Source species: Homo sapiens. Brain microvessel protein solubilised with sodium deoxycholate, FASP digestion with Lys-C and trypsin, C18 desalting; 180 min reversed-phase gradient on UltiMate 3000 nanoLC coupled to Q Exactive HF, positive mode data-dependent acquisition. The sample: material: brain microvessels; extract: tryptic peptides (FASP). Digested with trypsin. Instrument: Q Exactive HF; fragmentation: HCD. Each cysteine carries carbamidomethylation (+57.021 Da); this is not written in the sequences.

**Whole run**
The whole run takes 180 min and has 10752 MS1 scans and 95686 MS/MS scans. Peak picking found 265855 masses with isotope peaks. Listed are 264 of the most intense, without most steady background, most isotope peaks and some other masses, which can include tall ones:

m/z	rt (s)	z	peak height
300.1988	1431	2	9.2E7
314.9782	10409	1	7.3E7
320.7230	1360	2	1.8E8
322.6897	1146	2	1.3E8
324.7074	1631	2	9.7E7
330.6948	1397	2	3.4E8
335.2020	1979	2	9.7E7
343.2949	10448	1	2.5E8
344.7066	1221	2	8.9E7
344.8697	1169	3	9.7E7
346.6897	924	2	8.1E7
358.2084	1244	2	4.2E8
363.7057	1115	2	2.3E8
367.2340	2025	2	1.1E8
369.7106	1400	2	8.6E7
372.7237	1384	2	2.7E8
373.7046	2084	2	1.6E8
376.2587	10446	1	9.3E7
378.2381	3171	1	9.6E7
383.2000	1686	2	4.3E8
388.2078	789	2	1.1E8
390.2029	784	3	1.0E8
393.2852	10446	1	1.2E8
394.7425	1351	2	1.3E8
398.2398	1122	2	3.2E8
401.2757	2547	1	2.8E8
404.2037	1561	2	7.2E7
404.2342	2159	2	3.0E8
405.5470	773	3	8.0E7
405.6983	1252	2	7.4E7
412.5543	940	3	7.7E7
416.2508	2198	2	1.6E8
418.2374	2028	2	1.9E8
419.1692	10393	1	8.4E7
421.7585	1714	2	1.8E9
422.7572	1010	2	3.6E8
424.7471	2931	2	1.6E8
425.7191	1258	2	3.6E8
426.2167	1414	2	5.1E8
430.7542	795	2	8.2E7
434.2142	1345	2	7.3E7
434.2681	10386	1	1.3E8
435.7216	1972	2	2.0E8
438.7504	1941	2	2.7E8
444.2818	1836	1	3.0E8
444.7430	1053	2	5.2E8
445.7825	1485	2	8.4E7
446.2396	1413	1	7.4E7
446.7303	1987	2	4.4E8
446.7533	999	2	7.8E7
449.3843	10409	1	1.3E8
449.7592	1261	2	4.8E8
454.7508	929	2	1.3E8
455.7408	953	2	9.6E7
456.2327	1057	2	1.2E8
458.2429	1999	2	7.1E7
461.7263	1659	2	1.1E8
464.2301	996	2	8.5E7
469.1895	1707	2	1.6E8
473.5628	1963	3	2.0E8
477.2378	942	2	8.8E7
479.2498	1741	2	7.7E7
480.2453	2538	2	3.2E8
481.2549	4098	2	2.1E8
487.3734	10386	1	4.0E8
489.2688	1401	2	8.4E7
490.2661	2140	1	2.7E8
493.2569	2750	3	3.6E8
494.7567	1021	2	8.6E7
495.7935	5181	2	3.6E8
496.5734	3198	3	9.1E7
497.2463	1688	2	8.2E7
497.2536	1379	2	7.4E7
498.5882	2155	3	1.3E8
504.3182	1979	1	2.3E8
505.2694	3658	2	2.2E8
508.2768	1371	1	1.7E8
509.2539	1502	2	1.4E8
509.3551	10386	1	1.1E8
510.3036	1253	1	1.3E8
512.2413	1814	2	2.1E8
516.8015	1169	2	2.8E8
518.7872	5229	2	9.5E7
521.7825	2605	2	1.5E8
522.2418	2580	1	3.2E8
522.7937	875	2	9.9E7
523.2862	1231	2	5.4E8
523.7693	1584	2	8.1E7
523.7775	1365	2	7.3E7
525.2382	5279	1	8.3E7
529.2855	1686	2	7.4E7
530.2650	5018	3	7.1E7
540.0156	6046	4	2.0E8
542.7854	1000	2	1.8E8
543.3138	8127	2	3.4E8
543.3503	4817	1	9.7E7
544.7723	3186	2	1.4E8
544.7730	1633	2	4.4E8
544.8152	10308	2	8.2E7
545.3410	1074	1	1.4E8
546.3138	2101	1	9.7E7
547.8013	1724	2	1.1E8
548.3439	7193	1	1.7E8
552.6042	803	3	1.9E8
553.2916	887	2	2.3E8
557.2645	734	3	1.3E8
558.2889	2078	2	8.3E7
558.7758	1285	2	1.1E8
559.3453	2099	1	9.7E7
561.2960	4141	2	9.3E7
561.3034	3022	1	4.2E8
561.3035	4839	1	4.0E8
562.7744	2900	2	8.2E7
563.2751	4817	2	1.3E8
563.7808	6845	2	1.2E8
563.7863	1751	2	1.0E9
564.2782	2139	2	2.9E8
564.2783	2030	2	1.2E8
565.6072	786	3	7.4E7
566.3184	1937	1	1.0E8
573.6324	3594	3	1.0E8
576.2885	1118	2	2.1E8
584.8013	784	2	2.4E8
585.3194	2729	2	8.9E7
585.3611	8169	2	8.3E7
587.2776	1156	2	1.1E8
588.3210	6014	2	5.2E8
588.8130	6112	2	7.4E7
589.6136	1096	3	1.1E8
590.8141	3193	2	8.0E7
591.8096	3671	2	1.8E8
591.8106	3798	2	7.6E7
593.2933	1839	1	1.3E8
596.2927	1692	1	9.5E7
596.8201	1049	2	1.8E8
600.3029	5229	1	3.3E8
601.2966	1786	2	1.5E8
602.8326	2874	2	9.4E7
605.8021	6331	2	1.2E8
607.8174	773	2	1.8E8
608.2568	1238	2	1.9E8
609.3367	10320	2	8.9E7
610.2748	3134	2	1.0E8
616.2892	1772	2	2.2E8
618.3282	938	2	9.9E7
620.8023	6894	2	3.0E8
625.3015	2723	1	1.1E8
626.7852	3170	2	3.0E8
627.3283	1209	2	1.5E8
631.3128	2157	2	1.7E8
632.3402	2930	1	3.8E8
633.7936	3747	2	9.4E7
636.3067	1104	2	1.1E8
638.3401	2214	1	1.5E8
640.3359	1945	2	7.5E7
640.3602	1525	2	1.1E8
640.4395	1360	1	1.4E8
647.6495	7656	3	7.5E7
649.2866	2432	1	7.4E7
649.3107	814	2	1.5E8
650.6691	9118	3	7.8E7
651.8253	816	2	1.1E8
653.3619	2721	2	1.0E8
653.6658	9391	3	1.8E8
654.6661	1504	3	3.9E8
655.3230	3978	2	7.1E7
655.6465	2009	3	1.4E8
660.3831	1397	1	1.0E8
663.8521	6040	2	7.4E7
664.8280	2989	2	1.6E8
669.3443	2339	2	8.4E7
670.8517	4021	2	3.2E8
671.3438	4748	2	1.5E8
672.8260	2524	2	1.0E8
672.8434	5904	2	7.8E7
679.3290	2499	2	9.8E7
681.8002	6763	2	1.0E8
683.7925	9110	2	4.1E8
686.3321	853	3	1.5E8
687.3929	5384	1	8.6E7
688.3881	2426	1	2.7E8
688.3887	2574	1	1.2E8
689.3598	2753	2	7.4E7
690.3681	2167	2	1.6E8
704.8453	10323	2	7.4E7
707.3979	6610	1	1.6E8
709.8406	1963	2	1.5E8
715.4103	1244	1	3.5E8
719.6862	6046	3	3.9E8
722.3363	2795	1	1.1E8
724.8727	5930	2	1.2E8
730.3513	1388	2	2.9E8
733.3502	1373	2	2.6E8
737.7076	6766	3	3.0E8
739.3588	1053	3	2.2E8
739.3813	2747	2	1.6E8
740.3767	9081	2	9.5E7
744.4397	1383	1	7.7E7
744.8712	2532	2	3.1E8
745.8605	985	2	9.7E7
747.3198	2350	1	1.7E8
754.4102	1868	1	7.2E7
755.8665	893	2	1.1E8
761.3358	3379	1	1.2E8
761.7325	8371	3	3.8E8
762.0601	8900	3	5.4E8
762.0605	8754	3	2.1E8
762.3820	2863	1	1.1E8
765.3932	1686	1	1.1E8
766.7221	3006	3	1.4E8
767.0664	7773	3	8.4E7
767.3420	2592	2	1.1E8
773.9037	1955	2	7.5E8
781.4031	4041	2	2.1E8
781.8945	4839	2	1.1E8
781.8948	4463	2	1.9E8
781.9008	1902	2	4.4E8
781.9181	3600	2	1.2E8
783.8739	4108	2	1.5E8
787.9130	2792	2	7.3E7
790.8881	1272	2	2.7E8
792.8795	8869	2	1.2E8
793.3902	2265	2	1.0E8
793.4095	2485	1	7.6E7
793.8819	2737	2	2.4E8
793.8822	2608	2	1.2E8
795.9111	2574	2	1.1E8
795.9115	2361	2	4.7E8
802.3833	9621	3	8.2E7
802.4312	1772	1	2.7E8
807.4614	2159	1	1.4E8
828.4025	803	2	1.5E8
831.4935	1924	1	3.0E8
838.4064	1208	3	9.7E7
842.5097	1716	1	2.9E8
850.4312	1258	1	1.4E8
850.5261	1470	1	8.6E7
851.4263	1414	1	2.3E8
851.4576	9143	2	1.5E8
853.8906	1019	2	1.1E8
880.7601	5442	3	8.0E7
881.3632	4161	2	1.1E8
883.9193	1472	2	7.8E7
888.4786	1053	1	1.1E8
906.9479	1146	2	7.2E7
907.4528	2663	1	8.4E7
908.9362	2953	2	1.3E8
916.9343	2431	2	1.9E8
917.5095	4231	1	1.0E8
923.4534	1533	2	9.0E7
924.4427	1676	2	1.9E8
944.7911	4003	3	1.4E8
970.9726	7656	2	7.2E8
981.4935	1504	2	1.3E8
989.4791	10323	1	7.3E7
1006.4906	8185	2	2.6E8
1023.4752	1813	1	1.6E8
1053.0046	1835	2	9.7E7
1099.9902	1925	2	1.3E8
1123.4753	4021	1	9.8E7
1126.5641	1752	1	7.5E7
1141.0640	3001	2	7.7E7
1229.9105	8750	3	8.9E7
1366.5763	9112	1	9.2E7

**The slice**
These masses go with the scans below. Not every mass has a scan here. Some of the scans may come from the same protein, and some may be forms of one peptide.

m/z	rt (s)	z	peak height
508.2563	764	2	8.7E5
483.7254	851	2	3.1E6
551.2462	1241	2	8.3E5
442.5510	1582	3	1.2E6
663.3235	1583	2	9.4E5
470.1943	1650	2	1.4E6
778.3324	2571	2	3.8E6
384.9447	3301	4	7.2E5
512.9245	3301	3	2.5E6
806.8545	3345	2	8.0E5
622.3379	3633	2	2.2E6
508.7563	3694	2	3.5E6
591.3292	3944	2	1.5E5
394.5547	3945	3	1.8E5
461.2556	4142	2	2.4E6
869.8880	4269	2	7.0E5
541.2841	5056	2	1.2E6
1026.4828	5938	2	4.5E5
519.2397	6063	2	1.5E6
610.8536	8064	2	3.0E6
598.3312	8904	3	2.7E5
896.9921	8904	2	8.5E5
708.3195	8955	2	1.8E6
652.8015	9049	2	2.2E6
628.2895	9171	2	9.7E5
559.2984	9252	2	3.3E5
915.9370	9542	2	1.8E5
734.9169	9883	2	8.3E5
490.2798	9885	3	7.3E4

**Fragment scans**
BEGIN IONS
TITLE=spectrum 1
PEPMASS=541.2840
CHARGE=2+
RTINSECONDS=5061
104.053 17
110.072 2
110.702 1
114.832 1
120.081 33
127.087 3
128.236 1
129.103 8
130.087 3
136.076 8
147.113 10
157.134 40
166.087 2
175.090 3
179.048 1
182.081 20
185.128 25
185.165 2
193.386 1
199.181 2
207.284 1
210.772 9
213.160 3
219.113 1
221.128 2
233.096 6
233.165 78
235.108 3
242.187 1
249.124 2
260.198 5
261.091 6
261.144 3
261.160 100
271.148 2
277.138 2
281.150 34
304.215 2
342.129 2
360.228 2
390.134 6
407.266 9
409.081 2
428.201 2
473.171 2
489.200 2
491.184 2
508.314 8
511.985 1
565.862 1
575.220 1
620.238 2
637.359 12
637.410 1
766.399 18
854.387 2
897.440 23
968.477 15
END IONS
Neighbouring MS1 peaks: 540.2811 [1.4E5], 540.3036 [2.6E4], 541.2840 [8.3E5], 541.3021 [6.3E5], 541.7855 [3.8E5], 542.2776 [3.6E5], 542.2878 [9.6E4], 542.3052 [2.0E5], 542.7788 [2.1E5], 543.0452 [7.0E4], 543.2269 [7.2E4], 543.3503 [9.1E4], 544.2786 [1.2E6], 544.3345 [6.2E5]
Assigned peaks:
- y1 +K, 147.11
- y2 +L, 260.20
- y3 +F, 407.27
- y4 +T, 508.31
- y5 +E, 637.36
- y6 +E, 766.40
- y7 +M, 897.44
- y8 +A, 968.48
- b2 +LA, 185.13
- y1-18, 129.10
- y1-17, 130.09
- y2-18, 242.19
- a2, 157.13
- internal MEE, 390.13
- internal MEET, 491.18
- immonium M, 104.05
- immonium F, 120.08
Match: LAMEETFLK
Estimated confidence: confident
Source protein: Atlastin-1 (ATL1, Q8WXF7)

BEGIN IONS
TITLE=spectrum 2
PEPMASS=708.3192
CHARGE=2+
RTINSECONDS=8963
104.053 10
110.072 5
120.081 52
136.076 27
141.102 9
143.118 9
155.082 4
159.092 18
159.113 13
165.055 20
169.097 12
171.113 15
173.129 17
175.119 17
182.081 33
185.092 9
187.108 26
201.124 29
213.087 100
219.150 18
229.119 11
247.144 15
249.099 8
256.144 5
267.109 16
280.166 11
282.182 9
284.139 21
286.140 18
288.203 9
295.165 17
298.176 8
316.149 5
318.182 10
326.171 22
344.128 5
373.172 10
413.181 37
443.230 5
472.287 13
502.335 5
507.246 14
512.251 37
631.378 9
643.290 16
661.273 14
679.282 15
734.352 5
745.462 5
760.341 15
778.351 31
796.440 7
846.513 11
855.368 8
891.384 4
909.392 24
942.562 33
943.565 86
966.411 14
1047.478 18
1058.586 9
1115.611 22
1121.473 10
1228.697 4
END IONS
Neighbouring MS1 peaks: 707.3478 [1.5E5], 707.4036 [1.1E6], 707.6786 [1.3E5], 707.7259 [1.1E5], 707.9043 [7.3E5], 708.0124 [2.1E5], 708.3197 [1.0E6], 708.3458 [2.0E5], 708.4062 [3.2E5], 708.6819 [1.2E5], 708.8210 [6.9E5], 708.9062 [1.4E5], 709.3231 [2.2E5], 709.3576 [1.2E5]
Assigned peaks:
- y1 +Y, 182.08
- y2 +L, 295.17
- y4 +PD, 507.25
- b2 +EH, 267.11
- b5 +PWE, 679.28
- b6 +V, 778.35
- b7 +M, 909.39
- b9 +PD, 1121.47
- b2-18, 249.10
- b5-18, 661.27
- b6-18, 760.34
- b7-18, 891.38
- internal PDL, 326.17
- internal MPD, 344.13
- internal PWE, 413.18
- internal PWEV, 512.25
- internal PWEVM, 643.29
- immonium M, 104.05
- immonium H, 110.07
- immonium Y, 136.08
- immonium W, 159.09
Match: EHPWEVMPDLY
Estimated confidence: confident
Source protein: Small ribosomal subunit protein uS2B (RPSA2, A0A8I5KQE6) (or a close relative)

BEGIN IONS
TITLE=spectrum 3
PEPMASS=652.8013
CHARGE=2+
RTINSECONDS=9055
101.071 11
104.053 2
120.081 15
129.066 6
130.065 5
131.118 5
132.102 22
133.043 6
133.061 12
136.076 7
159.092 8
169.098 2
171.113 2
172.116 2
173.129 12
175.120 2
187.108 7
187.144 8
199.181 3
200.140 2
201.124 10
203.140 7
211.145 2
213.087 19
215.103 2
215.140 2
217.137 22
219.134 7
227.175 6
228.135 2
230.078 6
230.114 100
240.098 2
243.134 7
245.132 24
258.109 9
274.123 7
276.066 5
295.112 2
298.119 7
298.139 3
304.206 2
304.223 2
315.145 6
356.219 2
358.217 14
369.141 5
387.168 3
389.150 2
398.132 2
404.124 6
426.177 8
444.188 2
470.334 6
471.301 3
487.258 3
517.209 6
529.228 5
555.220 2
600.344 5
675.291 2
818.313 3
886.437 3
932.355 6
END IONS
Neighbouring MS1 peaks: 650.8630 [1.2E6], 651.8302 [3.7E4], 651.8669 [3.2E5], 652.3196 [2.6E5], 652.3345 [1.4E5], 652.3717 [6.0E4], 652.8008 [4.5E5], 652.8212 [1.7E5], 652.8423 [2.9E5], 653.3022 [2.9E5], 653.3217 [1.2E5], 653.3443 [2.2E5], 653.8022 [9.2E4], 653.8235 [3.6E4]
Assigned peaks:
- y1 +L, 132.10
- y2 +A, 203.14
- b2 +IC, 274.12
- b3 +D, 389.15
- b4 +Q, 517.21
- b6 +WD, 818.31
- b7 +N, 932.36
- immonium Q, 101.07
- immonium C(cam), 133.04
- immonium W, 159.09
Match: ICDQWDNLGAL
Estimated confidence: fairly confident
Source protein: Alpha-actinin-1 (ACTN1, P12814)

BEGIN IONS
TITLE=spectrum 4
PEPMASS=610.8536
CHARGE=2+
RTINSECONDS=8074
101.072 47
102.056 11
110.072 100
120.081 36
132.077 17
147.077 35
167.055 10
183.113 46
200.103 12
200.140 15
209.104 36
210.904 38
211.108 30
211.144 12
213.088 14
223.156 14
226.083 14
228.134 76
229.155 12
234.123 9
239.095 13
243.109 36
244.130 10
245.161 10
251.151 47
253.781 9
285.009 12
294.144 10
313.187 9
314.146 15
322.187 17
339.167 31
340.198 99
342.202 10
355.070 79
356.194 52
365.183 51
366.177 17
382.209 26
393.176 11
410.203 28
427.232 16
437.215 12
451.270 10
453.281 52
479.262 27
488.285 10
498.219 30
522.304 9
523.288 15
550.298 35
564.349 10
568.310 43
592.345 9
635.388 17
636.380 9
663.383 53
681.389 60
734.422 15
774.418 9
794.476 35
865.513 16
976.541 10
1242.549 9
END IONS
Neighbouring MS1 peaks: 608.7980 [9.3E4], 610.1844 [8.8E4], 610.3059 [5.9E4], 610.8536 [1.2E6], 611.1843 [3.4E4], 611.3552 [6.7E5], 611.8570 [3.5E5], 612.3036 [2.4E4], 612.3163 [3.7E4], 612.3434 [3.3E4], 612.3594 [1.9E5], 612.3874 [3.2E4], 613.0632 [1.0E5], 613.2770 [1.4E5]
Assigned peaks:
- y3 +HAL, 340.20
- y4 +L, 453.28
- y5 +D, 568.31
- y6 +L, 681.39
- y7 +L, 794.48
- y8 +A, 865.51
- b2 +LN, 228.13
- b3 +Q, 356.19
- b4 +A, 427.23
- y3-18, 322.19
- y5-18, 550.30
- y6-18, 663.38
- y9-17, 976.54
- y9-18^2+, 488.29
- b2-17, 211.11
- b3-17, 339.17
- b4-17, 410.20
- b5-18, 522.30
- b5-17, 523.29
- b6-18, 635.39
- b6-17, 636.38
- a2, 200.14
- internal QA, 200.10
- internal HA, 209.10
- internal LH-28, 223.16
- internal NQ, 243.11
- internal LH, 251.15
- internal QAL, 313.19
- internal NQA, 314.15
- internal LLD, 342.20
- internal DLH, 366.18
- internal DLHA, 437.22
- internal LDLH, 479.26
- immonium Q, 101.07
- immonium H, 110.07
Match: LNQALLDLHAL
Estimated confidence: confident
Source protein: Ferritin light chain (FTL, P02792)

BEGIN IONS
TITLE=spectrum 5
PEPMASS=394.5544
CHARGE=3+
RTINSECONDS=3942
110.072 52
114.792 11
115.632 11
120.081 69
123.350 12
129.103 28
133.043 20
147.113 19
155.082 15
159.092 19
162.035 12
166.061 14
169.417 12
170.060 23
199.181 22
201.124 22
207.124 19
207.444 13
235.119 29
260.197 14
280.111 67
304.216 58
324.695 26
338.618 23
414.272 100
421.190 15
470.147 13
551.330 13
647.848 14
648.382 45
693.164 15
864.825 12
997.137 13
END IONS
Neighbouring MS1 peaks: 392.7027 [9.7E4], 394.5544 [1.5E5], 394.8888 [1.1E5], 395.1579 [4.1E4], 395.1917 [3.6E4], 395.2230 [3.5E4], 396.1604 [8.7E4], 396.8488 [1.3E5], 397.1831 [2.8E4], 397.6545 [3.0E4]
Assigned peaks:
- y1 +K, 147.11
- y2 +L, 260.20
- y4 +PG, 414.27
- y5 +H, 551.33
- y6 +P, 648.38
- y6^2+, 324.70
- b3 +CFL, 421.19
- y1-18, 129.10
- a1, 133.04
- a2, 280.11
- internal PG, 155.08
- internal PH-28, 207.12
- internal PH, 235.12
- immonium H, 110.07
- immonium F, 120.08
Match: CFLLPHPGLK
Estimated confidence: confident
Source protein: Atlastin-1 (ATL1, Q8WXF7) (or a close relative)

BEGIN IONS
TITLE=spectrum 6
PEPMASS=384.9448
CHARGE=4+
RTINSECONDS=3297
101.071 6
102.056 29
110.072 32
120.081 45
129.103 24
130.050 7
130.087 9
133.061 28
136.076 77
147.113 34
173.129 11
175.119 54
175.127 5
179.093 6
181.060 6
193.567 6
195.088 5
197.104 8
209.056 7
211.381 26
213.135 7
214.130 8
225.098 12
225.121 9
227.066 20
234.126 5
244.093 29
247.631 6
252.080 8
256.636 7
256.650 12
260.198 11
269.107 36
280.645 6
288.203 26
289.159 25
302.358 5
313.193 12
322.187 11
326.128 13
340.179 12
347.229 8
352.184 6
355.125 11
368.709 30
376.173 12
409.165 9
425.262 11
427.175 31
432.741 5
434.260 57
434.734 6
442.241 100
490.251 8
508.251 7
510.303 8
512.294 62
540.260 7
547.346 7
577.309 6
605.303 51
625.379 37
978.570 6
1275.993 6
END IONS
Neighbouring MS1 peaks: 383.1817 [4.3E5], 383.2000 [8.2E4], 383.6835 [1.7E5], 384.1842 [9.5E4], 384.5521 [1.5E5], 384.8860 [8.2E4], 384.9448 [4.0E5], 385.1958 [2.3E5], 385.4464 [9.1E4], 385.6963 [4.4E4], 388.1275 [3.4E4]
Assigned peaks:
- y1 +R, 175.12
- y2 +L, 288.20
- y3 +H, 425.26
- y3^2+, 213.14
- y4 +S, 512.29
- y4^2+, 256.65
- y5 +L, 625.38
- y5^2+, 313.19
- y7^2+ +DQ, 434.73
- y12^4+, 352.18
- b2 +MH, 269.11
- b3 +G, 326.13
- b4 +T, 427.18
- b5 +L, 540.26
- y6-17^2+, 368.71
- y8-18^2+, 490.25
- b4-18, 409.17
- immonium Q, 101.07
- immonium E, 102.06
- immonium H, 110.07
Match: MHGTLEDQLSHLR
Estimated confidence: confident
Source protein: Alpha-actinin-1 (ACTN1, P12814)

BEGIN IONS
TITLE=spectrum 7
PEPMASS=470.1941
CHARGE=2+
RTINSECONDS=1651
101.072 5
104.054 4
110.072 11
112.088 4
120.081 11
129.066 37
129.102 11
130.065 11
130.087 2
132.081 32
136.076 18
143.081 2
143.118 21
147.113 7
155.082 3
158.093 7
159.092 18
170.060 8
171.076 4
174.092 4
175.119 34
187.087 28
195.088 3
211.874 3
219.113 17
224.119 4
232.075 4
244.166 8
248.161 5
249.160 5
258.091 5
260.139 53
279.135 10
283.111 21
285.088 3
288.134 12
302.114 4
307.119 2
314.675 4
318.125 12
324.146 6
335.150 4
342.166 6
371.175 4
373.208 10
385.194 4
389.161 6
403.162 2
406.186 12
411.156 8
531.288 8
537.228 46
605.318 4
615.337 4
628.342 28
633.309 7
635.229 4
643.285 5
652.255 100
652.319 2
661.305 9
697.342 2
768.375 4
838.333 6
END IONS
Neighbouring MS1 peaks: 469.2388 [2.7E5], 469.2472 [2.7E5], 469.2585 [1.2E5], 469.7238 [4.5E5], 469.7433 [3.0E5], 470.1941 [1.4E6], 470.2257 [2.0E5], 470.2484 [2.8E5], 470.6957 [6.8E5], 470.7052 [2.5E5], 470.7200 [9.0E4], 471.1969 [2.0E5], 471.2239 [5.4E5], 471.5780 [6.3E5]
Assigned peaks:
- y1 +R, 175.12
- y2 +C, 335.15
- y3 +A, 406.19
- y4 +M, 537.23
- y5 +D, 652.26
- y6 +W, 838.33
- b2 +TW, 288.13
- b3 +D, 403.16
- y1-17, 158.09
- y2-17, 318.13
- y3-17, 389.16
- y5-17, 635.23
- y6-17^2+, 411.16
- a2, 260.14
- internal AC, 232.08
- internal WD, 302.11
- immonium M, 104.05
- immonium R-17, 112.09
- immonium W, 159.09
Match: TWDMACR
Estimated confidence: confident
Source protein: Elongation factor Tu, mitochondrial (TUFM, P49411)

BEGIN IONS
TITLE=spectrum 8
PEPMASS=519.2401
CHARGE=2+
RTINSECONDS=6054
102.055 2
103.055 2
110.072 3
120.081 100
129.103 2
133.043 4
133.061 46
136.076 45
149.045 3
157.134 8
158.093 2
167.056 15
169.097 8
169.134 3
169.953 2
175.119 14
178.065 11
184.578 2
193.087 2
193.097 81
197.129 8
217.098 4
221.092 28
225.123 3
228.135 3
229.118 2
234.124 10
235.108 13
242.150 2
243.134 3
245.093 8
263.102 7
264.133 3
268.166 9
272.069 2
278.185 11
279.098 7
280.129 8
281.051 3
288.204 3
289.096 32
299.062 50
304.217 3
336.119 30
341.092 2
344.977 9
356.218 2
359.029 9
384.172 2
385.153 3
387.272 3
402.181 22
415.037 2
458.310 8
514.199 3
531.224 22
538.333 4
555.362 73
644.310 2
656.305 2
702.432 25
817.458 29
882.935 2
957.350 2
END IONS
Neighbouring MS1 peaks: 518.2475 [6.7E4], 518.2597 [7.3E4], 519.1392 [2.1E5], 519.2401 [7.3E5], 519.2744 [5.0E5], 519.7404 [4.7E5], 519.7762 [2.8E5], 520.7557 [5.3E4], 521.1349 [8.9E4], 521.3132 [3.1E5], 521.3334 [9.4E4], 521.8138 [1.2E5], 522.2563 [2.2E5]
Assigned peaks:
- y1 +N, 133.06
- y2 +F, 280.13
- b2 +CQ, 289.10
- b3 +L, 402.18
- b4 +E, 531.22
- b5 +I, 644.31
- y2-17, 263.10
- b2-17, 272.07
- b3-18, 384.17
- b3-17, 385.15
- b4-17, 514.20
- a1, 133.04
- internal LEI, 356.22
- immonium E, 102.06
- immonium F, 120.08
Match: CQLEINFN
Estimated confidence: confident
Source protein: Alpha-actinin-1 (ACTN1, P12814) (or a close relative)

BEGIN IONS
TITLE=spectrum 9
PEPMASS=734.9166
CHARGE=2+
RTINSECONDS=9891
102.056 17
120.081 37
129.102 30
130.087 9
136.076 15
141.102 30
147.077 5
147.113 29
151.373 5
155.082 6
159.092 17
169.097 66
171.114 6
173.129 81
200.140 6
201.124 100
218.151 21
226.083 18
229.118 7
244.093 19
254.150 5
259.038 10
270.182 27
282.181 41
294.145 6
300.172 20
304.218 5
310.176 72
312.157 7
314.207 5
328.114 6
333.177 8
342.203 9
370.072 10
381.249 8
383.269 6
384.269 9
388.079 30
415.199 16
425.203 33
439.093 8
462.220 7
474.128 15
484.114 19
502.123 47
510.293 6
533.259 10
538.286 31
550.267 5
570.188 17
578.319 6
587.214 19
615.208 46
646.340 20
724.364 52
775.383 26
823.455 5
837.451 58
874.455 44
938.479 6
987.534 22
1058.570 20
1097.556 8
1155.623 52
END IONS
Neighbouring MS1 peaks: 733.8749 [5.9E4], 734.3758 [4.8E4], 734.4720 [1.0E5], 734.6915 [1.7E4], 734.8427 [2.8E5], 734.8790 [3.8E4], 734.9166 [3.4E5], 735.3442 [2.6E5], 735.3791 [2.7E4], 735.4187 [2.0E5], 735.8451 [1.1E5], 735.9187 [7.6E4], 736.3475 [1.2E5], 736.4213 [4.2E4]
Assigned peaks:
- y1 +K, 147.11
- y2 +A, 218.15
- y3 +D, 333.18
- y4 +E, 462.22
- y5 +A, 533.26
- y6 +L, 646.34
- y7 +E, 775.38
- y8 +V, 874.46
- y9 +I, 987.53
- y10 +A, 1058.57
- y11 +P, 1155.62
- y11^2+, 578.32
- b2 +SL, 201.12
- b3 +L, 314.21
- y1-18, 129.10
- y1-17, 130.09
- y2-18, 200.14
- a2, 173.13
- internal LPA, 282.18
- internal IVE, 342.20
- internal PAIV, 381.25
- internal PAIVE, 510.29
- immonium E, 102.06
Match: SLLPAIVELAEDAK
Estimated confidence: confident
Source protein: Serine/threonine-protein phosphatase 2A 65 kDa regulatory subunit A alpha isoform (PPP2R1A, P30153) (or a close relative)

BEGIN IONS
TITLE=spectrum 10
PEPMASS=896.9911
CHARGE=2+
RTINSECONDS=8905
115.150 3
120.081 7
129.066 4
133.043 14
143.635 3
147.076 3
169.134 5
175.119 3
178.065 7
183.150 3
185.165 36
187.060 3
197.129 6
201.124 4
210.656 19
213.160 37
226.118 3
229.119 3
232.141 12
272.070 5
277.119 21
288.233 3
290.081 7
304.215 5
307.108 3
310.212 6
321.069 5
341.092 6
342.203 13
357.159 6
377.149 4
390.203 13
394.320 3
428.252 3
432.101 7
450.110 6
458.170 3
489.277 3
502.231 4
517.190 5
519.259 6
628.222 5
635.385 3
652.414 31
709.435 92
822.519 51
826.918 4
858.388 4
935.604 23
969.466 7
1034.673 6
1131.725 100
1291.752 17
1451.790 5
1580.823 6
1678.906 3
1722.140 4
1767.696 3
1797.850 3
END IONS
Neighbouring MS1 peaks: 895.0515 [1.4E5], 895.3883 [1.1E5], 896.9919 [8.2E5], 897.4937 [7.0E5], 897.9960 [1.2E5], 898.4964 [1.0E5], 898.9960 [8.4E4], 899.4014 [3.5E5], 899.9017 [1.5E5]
Assigned peaks:
- y1 +R, 175.12
- y2 +G, 232.14
- y6, 652.41
- y7 +G, 709.44
- y8 +L, 822.52
- y9 +L, 935.60
- y10 +V, 1034.67
- y11 +P, 1131.73
- y12 +C, 1291.75
- y13 +C, 1451.79
- y14 +E, 1580.82
- b2 +IV, 213.16
- b3 +E, 342.20
- b4 +C, 502.23
- b7 +CPV, 858.39
- y6-17, 635.39
- a2, 185.17
- internal PV-28, 169.13
- internal PV, 197.13
- internal VE-28, 201.12
- internal VE, 229.12
- internal EC-18, 272.07
- internal EC, 290.08
- internal PVL, 310.21
- internal CC, 321.07
- internal CPV, 357.16
- internal ECC-18, 432.10
- internal ECC, 450.11
- internal CCPV, 517.19
- immonium C(cam), 133.04
Match: IVECCPVLLGPPLLGR
Estimated confidence: confident
Source protein: Monocarboxylate transporter 1 (SLC16A1, P53985)

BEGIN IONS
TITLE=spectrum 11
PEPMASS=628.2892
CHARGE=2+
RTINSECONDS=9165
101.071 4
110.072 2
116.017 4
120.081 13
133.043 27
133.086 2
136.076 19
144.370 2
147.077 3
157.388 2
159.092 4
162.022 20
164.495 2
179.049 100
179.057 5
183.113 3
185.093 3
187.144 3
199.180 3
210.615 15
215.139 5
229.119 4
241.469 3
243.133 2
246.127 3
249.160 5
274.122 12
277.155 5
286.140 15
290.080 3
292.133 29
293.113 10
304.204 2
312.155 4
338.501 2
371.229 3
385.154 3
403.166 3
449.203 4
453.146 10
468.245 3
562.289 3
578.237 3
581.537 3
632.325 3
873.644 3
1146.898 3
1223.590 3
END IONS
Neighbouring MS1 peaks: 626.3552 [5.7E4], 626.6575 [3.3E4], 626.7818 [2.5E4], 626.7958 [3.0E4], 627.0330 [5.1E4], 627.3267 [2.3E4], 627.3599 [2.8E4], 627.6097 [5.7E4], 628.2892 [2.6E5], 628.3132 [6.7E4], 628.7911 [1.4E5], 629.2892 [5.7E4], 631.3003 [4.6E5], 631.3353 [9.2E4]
Assigned peaks:
- y1 +C, 179.05
- y2 +L, 292.13
- b2 +LD, 229.12
- b3 +G, 286.14
- b5 +LY, 562.29
- y2-18, 274.12
- internal LY-28, 249.16
- internal LY, 277.16
- internal EC, 290.08
- internal YE, 293.11
- internal ECI-18, 385.15
- internal ECI, 403.17
- internal DGLY, 449.20
- internal YEC, 453.15
- immonium C(cam), 133.04
- immonium Y, 136.08
Match: LDGLYECILC
Estimated confidence: confident
Source protein: Succinate dehydrogenase [ubiquinone] iron-sulfur subunit, mitochondrial (SDHB, P21912)

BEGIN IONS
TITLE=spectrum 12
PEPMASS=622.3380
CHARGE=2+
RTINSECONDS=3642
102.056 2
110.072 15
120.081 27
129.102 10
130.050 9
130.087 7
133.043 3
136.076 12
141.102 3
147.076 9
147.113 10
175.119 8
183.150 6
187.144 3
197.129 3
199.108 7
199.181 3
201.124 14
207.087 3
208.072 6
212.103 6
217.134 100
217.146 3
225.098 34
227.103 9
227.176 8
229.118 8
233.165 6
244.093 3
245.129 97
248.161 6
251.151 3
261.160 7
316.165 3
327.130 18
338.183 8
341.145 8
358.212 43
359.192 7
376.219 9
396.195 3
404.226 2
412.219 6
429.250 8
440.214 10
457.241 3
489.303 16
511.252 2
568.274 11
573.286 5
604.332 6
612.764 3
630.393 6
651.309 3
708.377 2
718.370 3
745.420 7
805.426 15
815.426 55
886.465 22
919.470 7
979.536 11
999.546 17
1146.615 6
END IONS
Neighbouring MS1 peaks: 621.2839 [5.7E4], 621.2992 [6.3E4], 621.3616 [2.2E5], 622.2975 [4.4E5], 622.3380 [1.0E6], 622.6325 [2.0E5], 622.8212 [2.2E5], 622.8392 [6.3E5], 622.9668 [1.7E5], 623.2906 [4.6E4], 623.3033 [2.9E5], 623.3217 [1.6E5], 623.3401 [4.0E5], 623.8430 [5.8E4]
Assigned peaks:
- y1 +K, 147.11
- y2 +T, 248.16
- y3 +Q, 376.22
- y4 +L, 489.30
- y5 +D, 604.33
- y6 +N, 718.37
- y7 +P, 815.43
- y8 +A, 886.47
- y9 +L, 999.55
- y10 +F, 1146.62
- b2 +PF, 245.13
- b3 +L, 358.21
- b4 +A, 429.25
- y1-18, 129.10
- y1-17, 130.09
- y3-17, 359.19
- a2, 217.13
- internal DL-28, 201.12
- internal PN, 212.10
- internal DL, 229.12
- internal FL-28, 233.17
- internal FL, 261.16
- internal PND, 327.13
- internal PNDL, 440.21
- internal PNDLQ, 568.27
- immonium F, 120.08
Match: PFLAPNDLQTK
Estimated confidence: confident
Source protein: Atlastin-1 (ATL1, Q8WXF7)

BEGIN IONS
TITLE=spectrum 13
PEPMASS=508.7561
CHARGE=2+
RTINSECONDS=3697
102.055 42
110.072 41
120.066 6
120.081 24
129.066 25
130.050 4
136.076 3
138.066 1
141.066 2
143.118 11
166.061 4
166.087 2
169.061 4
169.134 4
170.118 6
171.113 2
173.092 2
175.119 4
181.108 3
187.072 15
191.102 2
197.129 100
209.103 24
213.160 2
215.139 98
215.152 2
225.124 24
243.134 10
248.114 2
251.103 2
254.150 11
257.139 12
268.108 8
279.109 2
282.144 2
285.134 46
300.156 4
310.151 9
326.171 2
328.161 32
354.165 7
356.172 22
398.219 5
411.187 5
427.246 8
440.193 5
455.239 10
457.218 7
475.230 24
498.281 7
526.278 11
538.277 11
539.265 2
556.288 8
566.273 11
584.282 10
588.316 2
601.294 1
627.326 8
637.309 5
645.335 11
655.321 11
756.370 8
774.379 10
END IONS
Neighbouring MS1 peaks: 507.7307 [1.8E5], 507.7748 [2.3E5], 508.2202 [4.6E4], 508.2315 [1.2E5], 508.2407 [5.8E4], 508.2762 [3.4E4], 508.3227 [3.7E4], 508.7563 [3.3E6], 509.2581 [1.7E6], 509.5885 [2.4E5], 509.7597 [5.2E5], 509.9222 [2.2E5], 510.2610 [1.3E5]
Assigned peaks:
- y1 +T, 120.07
- y2 +A, 191.10
- y3 +H, 328.16
- y4 +F, 475.23
- y5 +I, 588.32
- y6 +G, 645.34
- y7 +E, 774.38
- b2 +EI, 243.13
- y2-18, 173.09
- y3-18, 310.15
- y4-18, 457.22
- y6-18, 627.33
- y7-18, 756.37
- b2-18, 225.12
- b3-18, 354.17
- b4-18, 411.19
- a1, 102.06
- a2, 215.14
- internal GI-28, 143.12
- internal EG-18, 169.06
- internal GI, 171.11
- internal HA-28, 181.11
- internal EG, 187.07
- internal HA, 209.10
- internal FH-28, 257.14
- internal IEG-18, 282.14
- internal FH, 285.13
- internal IEG, 300.16
- internal FHA, 356.17
- internal IFH, 398.22
- internal GIFH, 455.24
- immonium H, 110.07
- immonium F, 120.08
Match: EIEGIFHAT
Estimated confidence: confident
Source protein: Monocarboxylate transporter 1 (SLC16A1, P53985)

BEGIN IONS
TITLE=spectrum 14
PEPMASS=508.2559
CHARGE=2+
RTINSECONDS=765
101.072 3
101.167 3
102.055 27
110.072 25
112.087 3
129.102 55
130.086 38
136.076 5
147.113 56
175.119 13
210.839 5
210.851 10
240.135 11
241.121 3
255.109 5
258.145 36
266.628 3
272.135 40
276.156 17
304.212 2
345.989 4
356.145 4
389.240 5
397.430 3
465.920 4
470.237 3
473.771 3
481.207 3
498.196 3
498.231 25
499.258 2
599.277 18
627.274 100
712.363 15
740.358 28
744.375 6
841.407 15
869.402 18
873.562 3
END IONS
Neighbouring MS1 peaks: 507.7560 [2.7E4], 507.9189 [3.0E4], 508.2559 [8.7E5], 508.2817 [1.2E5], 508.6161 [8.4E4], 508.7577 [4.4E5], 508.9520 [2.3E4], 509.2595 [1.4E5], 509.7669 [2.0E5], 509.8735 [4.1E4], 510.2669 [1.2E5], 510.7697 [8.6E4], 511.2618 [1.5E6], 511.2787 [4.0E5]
Assigned peaks:
- y1 +K, 147.11
- y2 +E, 276.16
- y3 +I, 389.24
- y6 +PEE, 744.38
- b2 +RD, 272.14
- b4 +PE, 498.23
- b5 +E, 627.27
- b6 +I, 740.36
- b7 +E, 869.40
- y1-18, 129.10
- y1-17, 130.09
- y2-18, 258.15
- b2-17, 255.11
- b4-17, 481.21
- a4, 470.24
- a5, 599.28
- a6, 712.36
- a7, 841.41
- internal PEE, 356.15
- immonium E, 102.06
- immonium R-17, 112.09
Match: RDPEEIEK
Estimated confidence: confident
Source protein: Small ribosomal subunit protein uS2B (RPSA2, A0A8I5KQE6) (or a close relative)

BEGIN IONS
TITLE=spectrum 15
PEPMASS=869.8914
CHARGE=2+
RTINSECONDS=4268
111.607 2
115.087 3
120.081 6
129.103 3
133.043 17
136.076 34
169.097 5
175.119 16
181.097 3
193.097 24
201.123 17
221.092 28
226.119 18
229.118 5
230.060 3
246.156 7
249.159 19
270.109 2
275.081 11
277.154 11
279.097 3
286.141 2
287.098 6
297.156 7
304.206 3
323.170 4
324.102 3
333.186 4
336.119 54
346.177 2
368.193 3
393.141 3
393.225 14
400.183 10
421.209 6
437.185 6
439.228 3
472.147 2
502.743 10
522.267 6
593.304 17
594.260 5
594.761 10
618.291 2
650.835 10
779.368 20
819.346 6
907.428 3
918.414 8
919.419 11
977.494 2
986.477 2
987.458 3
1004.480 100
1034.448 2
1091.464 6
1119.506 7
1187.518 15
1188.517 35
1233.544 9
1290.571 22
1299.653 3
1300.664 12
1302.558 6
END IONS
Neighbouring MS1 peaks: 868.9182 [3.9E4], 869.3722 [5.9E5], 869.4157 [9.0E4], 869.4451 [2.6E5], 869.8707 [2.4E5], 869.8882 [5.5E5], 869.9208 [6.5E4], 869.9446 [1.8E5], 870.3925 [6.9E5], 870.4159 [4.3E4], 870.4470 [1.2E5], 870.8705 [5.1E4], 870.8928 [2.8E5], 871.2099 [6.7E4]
Assigned peaks:
- y1 +R, 175.12
- y2 +A, 246.16
- y3 +F, 393.23
- y4 +E, 522.27
- y5 +A, 593.30
- y7 +GE, 779.37
- y8 +Q, 907.43
- y9 +P, 1004.48
- y9^2+, 502.74
- y10 +D, 1119.51
- y11 +N, 1233.54
- y12 +G, 1290.57
- b2 +GY, 221.09
- b3 +D, 336.12
- y9-18, 986.48
- y9-17, 987.46
- a2, 193.10
- internal DI-28, 201.12
- internal PQ, 226.12
- internal DI, 229.12
- internal YD, 279.10
- internal DIG, 286.14
- internal GND, 287.10
- internal DIGN, 400.18
- immonium F, 120.08
- immonium Y, 136.08
Match: GYDIGNDPQGEAEFAR
Estimated confidence: confident
Source protein: Alpha-actinin-1 (ACTN1, P12814)

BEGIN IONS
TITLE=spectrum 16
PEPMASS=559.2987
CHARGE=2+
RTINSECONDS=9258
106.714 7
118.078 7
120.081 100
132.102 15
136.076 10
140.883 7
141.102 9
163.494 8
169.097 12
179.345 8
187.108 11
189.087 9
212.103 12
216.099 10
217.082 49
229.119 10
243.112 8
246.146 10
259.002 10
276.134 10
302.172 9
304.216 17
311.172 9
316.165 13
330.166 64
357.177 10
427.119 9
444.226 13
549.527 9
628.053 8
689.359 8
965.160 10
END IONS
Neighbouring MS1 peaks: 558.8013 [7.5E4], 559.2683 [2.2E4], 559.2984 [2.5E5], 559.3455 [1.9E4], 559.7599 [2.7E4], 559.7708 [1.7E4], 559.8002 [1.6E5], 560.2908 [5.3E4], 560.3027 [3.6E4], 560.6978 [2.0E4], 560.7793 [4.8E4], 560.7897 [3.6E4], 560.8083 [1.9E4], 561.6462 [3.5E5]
Assigned peaks:
- y1 +L, 132.10
- y2 +N, 246.15
- y6, 689.36
- b2 +TD, 217.08
- b3 +L, 330.17
- y2-17, 229.12
- y3-17, 357.18
- a2, 189.09
- a3, 302.17
- internal PA-28, 141.10
- internal PA, 169.10
- internal FQ, 276.13
- internal PAF, 316.17
- internal PAFQ, 444.23
- immonium F, 120.08
Match: TDLVPAFQNL
Estimated confidence: confident
Source protein: Serine/threonine-protein phosphatase 2A 65 kDa regulatory subunit A alpha isoform (PPP2R1A, P30153)

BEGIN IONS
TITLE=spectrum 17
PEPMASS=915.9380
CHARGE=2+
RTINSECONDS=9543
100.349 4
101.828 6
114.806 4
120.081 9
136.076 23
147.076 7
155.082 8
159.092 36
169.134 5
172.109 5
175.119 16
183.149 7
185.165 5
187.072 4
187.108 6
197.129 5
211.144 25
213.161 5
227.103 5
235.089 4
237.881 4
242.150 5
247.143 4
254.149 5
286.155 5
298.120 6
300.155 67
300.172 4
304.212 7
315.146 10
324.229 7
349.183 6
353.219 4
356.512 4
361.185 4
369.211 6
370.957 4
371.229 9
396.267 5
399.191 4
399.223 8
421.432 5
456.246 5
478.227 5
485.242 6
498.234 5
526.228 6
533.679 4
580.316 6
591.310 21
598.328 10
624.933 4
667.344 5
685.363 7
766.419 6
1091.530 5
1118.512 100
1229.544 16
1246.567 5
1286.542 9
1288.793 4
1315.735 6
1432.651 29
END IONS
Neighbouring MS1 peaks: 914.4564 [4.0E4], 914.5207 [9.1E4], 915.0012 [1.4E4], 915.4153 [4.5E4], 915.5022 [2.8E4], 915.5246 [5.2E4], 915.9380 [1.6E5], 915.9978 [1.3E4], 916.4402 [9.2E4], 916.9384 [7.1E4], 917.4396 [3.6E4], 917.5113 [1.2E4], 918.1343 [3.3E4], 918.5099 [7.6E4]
Assigned peaks:
- y1 +R, 175.12
- y3 +SS, 349.18
- y4 +E, 478.23
- y5 +L, 591.31
- y9, 1118.51
- y10 +Q, 1246.57
- y11 +W, 1432.65
- b2 +AD, 187.07
- b3 +L, 300.16
- b4 +V, 399.22
- y10-17, 1229.54
- a4, 371.23
- internal LV-28, 185.17
- internal LV, 213.16
- internal VW, 286.16
- internal WQ, 315.15
- immonium W, 159.09
Match: ADLVWQPWEDLESSR
Estimated confidence: confident
Source protein: Mitotic deacetylase-associated SANT domain protein (MIDEAS, Q6PJG2)

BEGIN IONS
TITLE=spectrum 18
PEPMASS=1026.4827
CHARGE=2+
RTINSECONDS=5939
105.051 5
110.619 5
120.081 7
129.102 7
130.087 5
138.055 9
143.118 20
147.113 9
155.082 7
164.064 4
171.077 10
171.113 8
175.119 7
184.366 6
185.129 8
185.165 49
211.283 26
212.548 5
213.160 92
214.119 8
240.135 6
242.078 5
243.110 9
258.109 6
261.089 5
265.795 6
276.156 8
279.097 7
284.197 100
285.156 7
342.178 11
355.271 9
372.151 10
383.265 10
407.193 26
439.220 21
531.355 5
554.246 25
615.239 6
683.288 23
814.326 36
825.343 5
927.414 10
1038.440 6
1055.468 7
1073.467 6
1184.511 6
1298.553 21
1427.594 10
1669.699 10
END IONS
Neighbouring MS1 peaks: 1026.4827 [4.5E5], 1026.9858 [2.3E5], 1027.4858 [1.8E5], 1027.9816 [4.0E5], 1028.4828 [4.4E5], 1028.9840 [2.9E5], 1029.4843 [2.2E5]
Assigned peaks:
- y1 +K, 147.11
- y2 +E, 276.16
- y3 +Y, 439.22
- y4 +D, 554.25
- y5 +E, 683.29
- y6 +M, 814.33
- y7 +L, 927.41
- y8 +Q, 1055.47
- y9 +E, 1184.51
- y10 +N, 1298.55
- y11 +E, 1427.59
- y13 +NQ, 1669.70
- b2 +VL, 213.16
- b3 +A, 284.20
- b4 +V, 383.27
- y1-18, 129.10
- y1-17, 130.09
- y8-17, 1038.44
- a2, 185.17
- a4, 355.27
- internal AV-28, 143.12
- internal AV, 171.11
- internal LA, 185.13
- internal VN, 214.12
- internal NQ, 243.11
- internal QE, 258.11
- internal ME, 261.09
- internal DY, 279.10
- internal AVN, 285.16
- internal VNQ, 342.18
- internal NQE, 372.15
Match: VLAVNQENEQLMEDYEK
Estimated confidence: confident
Source protein: Alpha-actinin-1 (ACTN1, P12814)

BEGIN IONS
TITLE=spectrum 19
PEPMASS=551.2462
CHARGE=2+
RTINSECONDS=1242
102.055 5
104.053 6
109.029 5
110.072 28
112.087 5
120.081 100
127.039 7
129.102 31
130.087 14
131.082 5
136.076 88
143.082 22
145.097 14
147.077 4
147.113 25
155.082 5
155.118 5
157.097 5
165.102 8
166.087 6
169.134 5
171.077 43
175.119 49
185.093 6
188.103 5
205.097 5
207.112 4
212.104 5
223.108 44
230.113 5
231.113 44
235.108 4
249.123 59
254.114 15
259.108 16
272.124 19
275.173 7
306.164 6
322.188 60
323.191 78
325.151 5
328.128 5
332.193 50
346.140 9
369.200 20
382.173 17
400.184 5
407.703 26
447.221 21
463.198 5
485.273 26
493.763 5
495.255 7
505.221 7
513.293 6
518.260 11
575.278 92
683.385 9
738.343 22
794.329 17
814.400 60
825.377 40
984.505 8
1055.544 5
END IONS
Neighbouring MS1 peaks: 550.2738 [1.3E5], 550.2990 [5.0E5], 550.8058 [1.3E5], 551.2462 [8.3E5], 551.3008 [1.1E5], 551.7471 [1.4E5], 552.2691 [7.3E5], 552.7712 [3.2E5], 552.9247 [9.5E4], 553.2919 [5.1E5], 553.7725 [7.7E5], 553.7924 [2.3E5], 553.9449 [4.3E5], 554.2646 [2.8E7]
Assigned peaks:
- y1 +K, 147.11
- y3 +GA, 275.17
- y4 +G, 332.19
- y5 +D, 447.22
- y6 +A, 518.26
- y7 +G, 575.28
- y8 +Y, 738.34
- y9 +S, 825.38
- y1-18, 129.10
- y1-17, 130.09
- b2-18, 259.11
- b3-18, 346.14
- a1, 102.06
- a2, 249.12
- internal FS-28, 207.11
- internal FS, 235.11
- immonium F, 120.08
- immonium Y, 136.08
Match: EFSYGADGGAK
Estimated confidence: confident
Source protein: Atlastin-1 (ATL1, Q8WXF7)

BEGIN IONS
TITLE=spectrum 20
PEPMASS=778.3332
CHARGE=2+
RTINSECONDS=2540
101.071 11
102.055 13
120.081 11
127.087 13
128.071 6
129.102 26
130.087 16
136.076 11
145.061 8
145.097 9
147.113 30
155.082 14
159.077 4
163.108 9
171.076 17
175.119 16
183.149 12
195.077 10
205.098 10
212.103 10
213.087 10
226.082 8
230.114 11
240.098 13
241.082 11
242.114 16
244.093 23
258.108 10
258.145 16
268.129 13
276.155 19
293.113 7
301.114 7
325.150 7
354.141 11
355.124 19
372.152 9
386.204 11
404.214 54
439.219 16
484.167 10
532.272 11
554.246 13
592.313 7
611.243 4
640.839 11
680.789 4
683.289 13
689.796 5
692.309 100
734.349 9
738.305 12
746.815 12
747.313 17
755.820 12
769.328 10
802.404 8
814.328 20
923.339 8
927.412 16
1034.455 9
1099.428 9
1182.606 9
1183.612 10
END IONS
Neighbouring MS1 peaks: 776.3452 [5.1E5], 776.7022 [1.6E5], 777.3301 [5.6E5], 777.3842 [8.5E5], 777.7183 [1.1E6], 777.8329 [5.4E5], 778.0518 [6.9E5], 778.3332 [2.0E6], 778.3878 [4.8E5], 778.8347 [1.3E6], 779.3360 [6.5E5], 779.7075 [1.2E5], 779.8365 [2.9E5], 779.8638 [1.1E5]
Compared with scan 18, the neutral mass is about 496.30 Da lighter. Recurring here: that scan's y1, y2, y3, y4, y5, y6 and y7.
Assigned peaks:
- y1 +K, 147.11
- y2 +E, 276.16
- y3 +Y, 439.22
- y4 +D, 554.25
- y5 +E, 683.29
- y6 +M, 814.33
- y7 +L, 927.41
- b2 +QE, 258.11
- b3 +N, 372.15
- y1-18, 129.10
- y1-17, 130.09
- y2-18, 258.15
- b2-18, 240.10
- b2-17, 241.08
- b3-18, 354.14
- b3-17, 355.12
- b4-17, 484.17
- b5-18, 611.24
- b9-18, 1099.43
- a1, 101.07
- a2, 230.11
- parent-18^2+, 769.33
- immonium E, 102.06
- immonium Y, 136.08
Match: QENEQLMEDYEK
Estimated confidence: confident
Source protein: Alpha-actinin-1 (ACTN1, P12814)

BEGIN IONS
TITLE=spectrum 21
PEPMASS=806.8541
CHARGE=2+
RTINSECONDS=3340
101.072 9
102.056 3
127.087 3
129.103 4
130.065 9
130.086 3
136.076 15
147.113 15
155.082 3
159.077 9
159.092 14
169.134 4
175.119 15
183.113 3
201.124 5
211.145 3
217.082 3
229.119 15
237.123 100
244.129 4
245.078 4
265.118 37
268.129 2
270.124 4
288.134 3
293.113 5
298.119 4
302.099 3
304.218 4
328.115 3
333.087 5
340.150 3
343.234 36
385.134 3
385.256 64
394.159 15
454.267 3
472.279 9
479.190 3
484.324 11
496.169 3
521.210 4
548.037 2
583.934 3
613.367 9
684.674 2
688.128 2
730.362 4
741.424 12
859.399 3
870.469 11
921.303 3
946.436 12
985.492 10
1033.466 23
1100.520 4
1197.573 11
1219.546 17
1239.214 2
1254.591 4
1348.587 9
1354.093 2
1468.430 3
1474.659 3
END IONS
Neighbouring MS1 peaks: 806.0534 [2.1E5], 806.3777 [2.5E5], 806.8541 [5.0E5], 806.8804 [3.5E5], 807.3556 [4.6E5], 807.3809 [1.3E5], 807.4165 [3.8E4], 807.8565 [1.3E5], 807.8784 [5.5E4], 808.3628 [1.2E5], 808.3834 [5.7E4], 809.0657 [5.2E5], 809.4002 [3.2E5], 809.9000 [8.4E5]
Assigned peaks:
- y1 +K, 147.11
- y3 +PV, 343.23
- y4 +E, 472.28
- y6 +EE, 730.36
- y7 +E, 859.40
- y8 +S, 946.44
- y9 +S, 1033.47
- y10 +W, 1219.55
- y11 +E, 1348.59
- b2 +TY, 265.12
- b3 +E, 394.16
- y1-18, 129.10
- y1-17, 130.09
- y4-18, 454.27
- a2, 237.12
- internal SE, 217.08
- internal YE, 293.11
- internal YEW, 479.19
- immonium E, 102.06
- immonium Y, 136.08
- immonium W, 159.09
Match: TYEWSSEEEEPVK
Estimated confidence: confident
Source protein: Atlastin-1 (ATL1, Q8WXF7)

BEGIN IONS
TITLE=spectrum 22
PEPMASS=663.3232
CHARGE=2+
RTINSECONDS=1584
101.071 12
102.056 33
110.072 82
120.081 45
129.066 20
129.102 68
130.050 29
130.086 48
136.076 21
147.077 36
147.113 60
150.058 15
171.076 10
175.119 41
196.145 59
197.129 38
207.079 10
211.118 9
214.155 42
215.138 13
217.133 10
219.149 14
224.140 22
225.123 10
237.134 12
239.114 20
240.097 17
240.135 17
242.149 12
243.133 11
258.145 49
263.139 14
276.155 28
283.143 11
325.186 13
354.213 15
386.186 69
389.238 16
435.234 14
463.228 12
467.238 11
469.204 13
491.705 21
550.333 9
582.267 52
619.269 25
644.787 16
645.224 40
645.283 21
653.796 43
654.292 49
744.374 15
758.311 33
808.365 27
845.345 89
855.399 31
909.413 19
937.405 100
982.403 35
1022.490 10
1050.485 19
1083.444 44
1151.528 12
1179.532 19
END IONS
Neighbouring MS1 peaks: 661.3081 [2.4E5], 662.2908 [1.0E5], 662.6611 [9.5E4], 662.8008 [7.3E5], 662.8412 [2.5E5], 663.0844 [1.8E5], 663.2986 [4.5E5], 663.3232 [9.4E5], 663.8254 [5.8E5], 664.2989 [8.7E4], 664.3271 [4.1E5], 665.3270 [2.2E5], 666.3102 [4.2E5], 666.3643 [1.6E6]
Against scan 14, this peptide measures about 310.13 Da heavier. Shared peaks include scan 14's y1, y2, y3 and y6. Shifted by that mass: that scan's b2 to 582.27 (b4 here), b4 to 808.37 (b6 here), b5 to 937.41 (b7 here), b6 to 1050.49 (b8 here), b7 to 1179.53 (b9 here).
Assigned peaks:
- y1 +K, 147.11
- y2 +E, 276.16
- y3 +I, 389.24
- y6 +PEE, 744.37
- b3 +FYR, 467.24
- b4 +D, 582.27
- b6 +PE, 808.37
- b7 +E, 937.41
- b7^2+, 469.20
- b8 +I, 1050.49
- b9 +E, 1179.53
- y1-18, 129.10
- y1-17, 130.09
- y2-18, 258.15
- a2, 283.14
- a7, 909.41
- a8, 1022.49
- a9, 1151.53
- immonium E, 102.06
- immonium F, 120.08
- immonium Y, 136.08
Match: FYRDPEEIEK
Estimated confidence: confident
Source protein: Small ribosomal subunit protein uS2B (RPSA2, A0A8I5KQE6) (or a close relative)

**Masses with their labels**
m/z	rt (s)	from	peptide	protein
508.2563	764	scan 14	RDPEEIEK	RPSA2 (or a close relative)
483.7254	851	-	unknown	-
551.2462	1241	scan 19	EFSYGADGGAK	ATL1
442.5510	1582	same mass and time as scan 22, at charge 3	FYRDPEEIEK	RPSA2 (or a close relative)
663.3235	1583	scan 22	FYRDPEEIEK	RPSA2 (or a close relative)
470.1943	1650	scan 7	TWDMACR	TUFM
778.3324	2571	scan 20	QENEQLMEDYEK	ACTN1
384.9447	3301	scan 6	MHGTLEDQLSHLR	ACTN1
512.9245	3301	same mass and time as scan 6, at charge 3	MHGTLEDQLSHLR	ACTN1
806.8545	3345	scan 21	TYEWSSEEEEPVK	ATL1
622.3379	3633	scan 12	PFLAPNDLQTK	ATL1
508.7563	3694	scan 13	EIEGIFHAT	SLC16A1
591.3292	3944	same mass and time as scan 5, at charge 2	CFLLPHPGLK	ATL1 (or a close relative)
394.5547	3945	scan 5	CFLLPHPGLK	ATL1 (or a close relative)
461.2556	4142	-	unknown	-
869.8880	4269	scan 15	GYDIGNDPQGEAEFAR	ACTN1
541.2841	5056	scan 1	LAMEETFLK	ATL1
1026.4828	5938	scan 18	VLAVNQENEQLMEDYEK	ACTN1
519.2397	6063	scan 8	CQLEINFN	ACTN1 (or a close relative)
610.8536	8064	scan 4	LNQALLDLHAL	FTL
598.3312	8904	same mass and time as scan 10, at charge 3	IVECCPVLLGPPLLGR	SLC16A1
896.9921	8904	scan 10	IVECCPVLLGPPLLGR	SLC16A1
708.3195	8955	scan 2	EHPWEVMPDLY	RPSA2 (or a close relative)
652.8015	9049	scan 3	ICDQWDNLGAL	ACTN1
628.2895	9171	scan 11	LDGLYECILC	SDHB
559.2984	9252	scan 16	TDLVPAFQNL	PPP2R1A
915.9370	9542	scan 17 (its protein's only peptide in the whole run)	ADLVWQPWEDLESSR	MIDEAS (rests on one peptide)
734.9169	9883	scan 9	SLLPAIVELAEDAK	PPP2R1A (or a close relative)
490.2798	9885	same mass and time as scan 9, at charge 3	SLLPAIVELAEDAK	PPP2R1A (or a close relative)

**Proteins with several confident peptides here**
- Scans 1, 5, 12, 19 and 21: 5 peptides of Atlastin-1 (ATL1, Q8WXF7). These scans cover residues 18-30, 199-207, 224-234, 266-275 and 380-390 of its 558 residues. 1 of the peptides could also come from a close relative.
- Scans 2, 14 and 22: 3 peptides of Small ribosomal subunit protein uS2B (RPSA2, A0A8I5KQE6). These scans cover residues 192-212 of its 295 residues. Each could also come from a close relative.
- Scans 3, 6, 8, 15, 18 and 20: 6 peptides of Alpha-actinin-1 (ACTN1, P12814). These scans cover residues 265-281, 332-339, 479-489, 660-672 and 779-794 of its 892 residues. 1 of the peptides could also come from a close relative.
- Scans 9 and 16: 2 peptides of Serine/threonine-protein phosphatase 2A 65 kDa regulatory subunit A alpha isoform (PPP2R1A, P30153). These scans cover residues 281-290 and 403-416 of its 589 residues. 1 of the peptides could also come from a close relative.
- Scans 10 and 13: 2 peptides of Monocarboxylate transporter 1 (SLC16A1, P53985). These scans cover residues 46-54 and 396-411 of its 500 residues.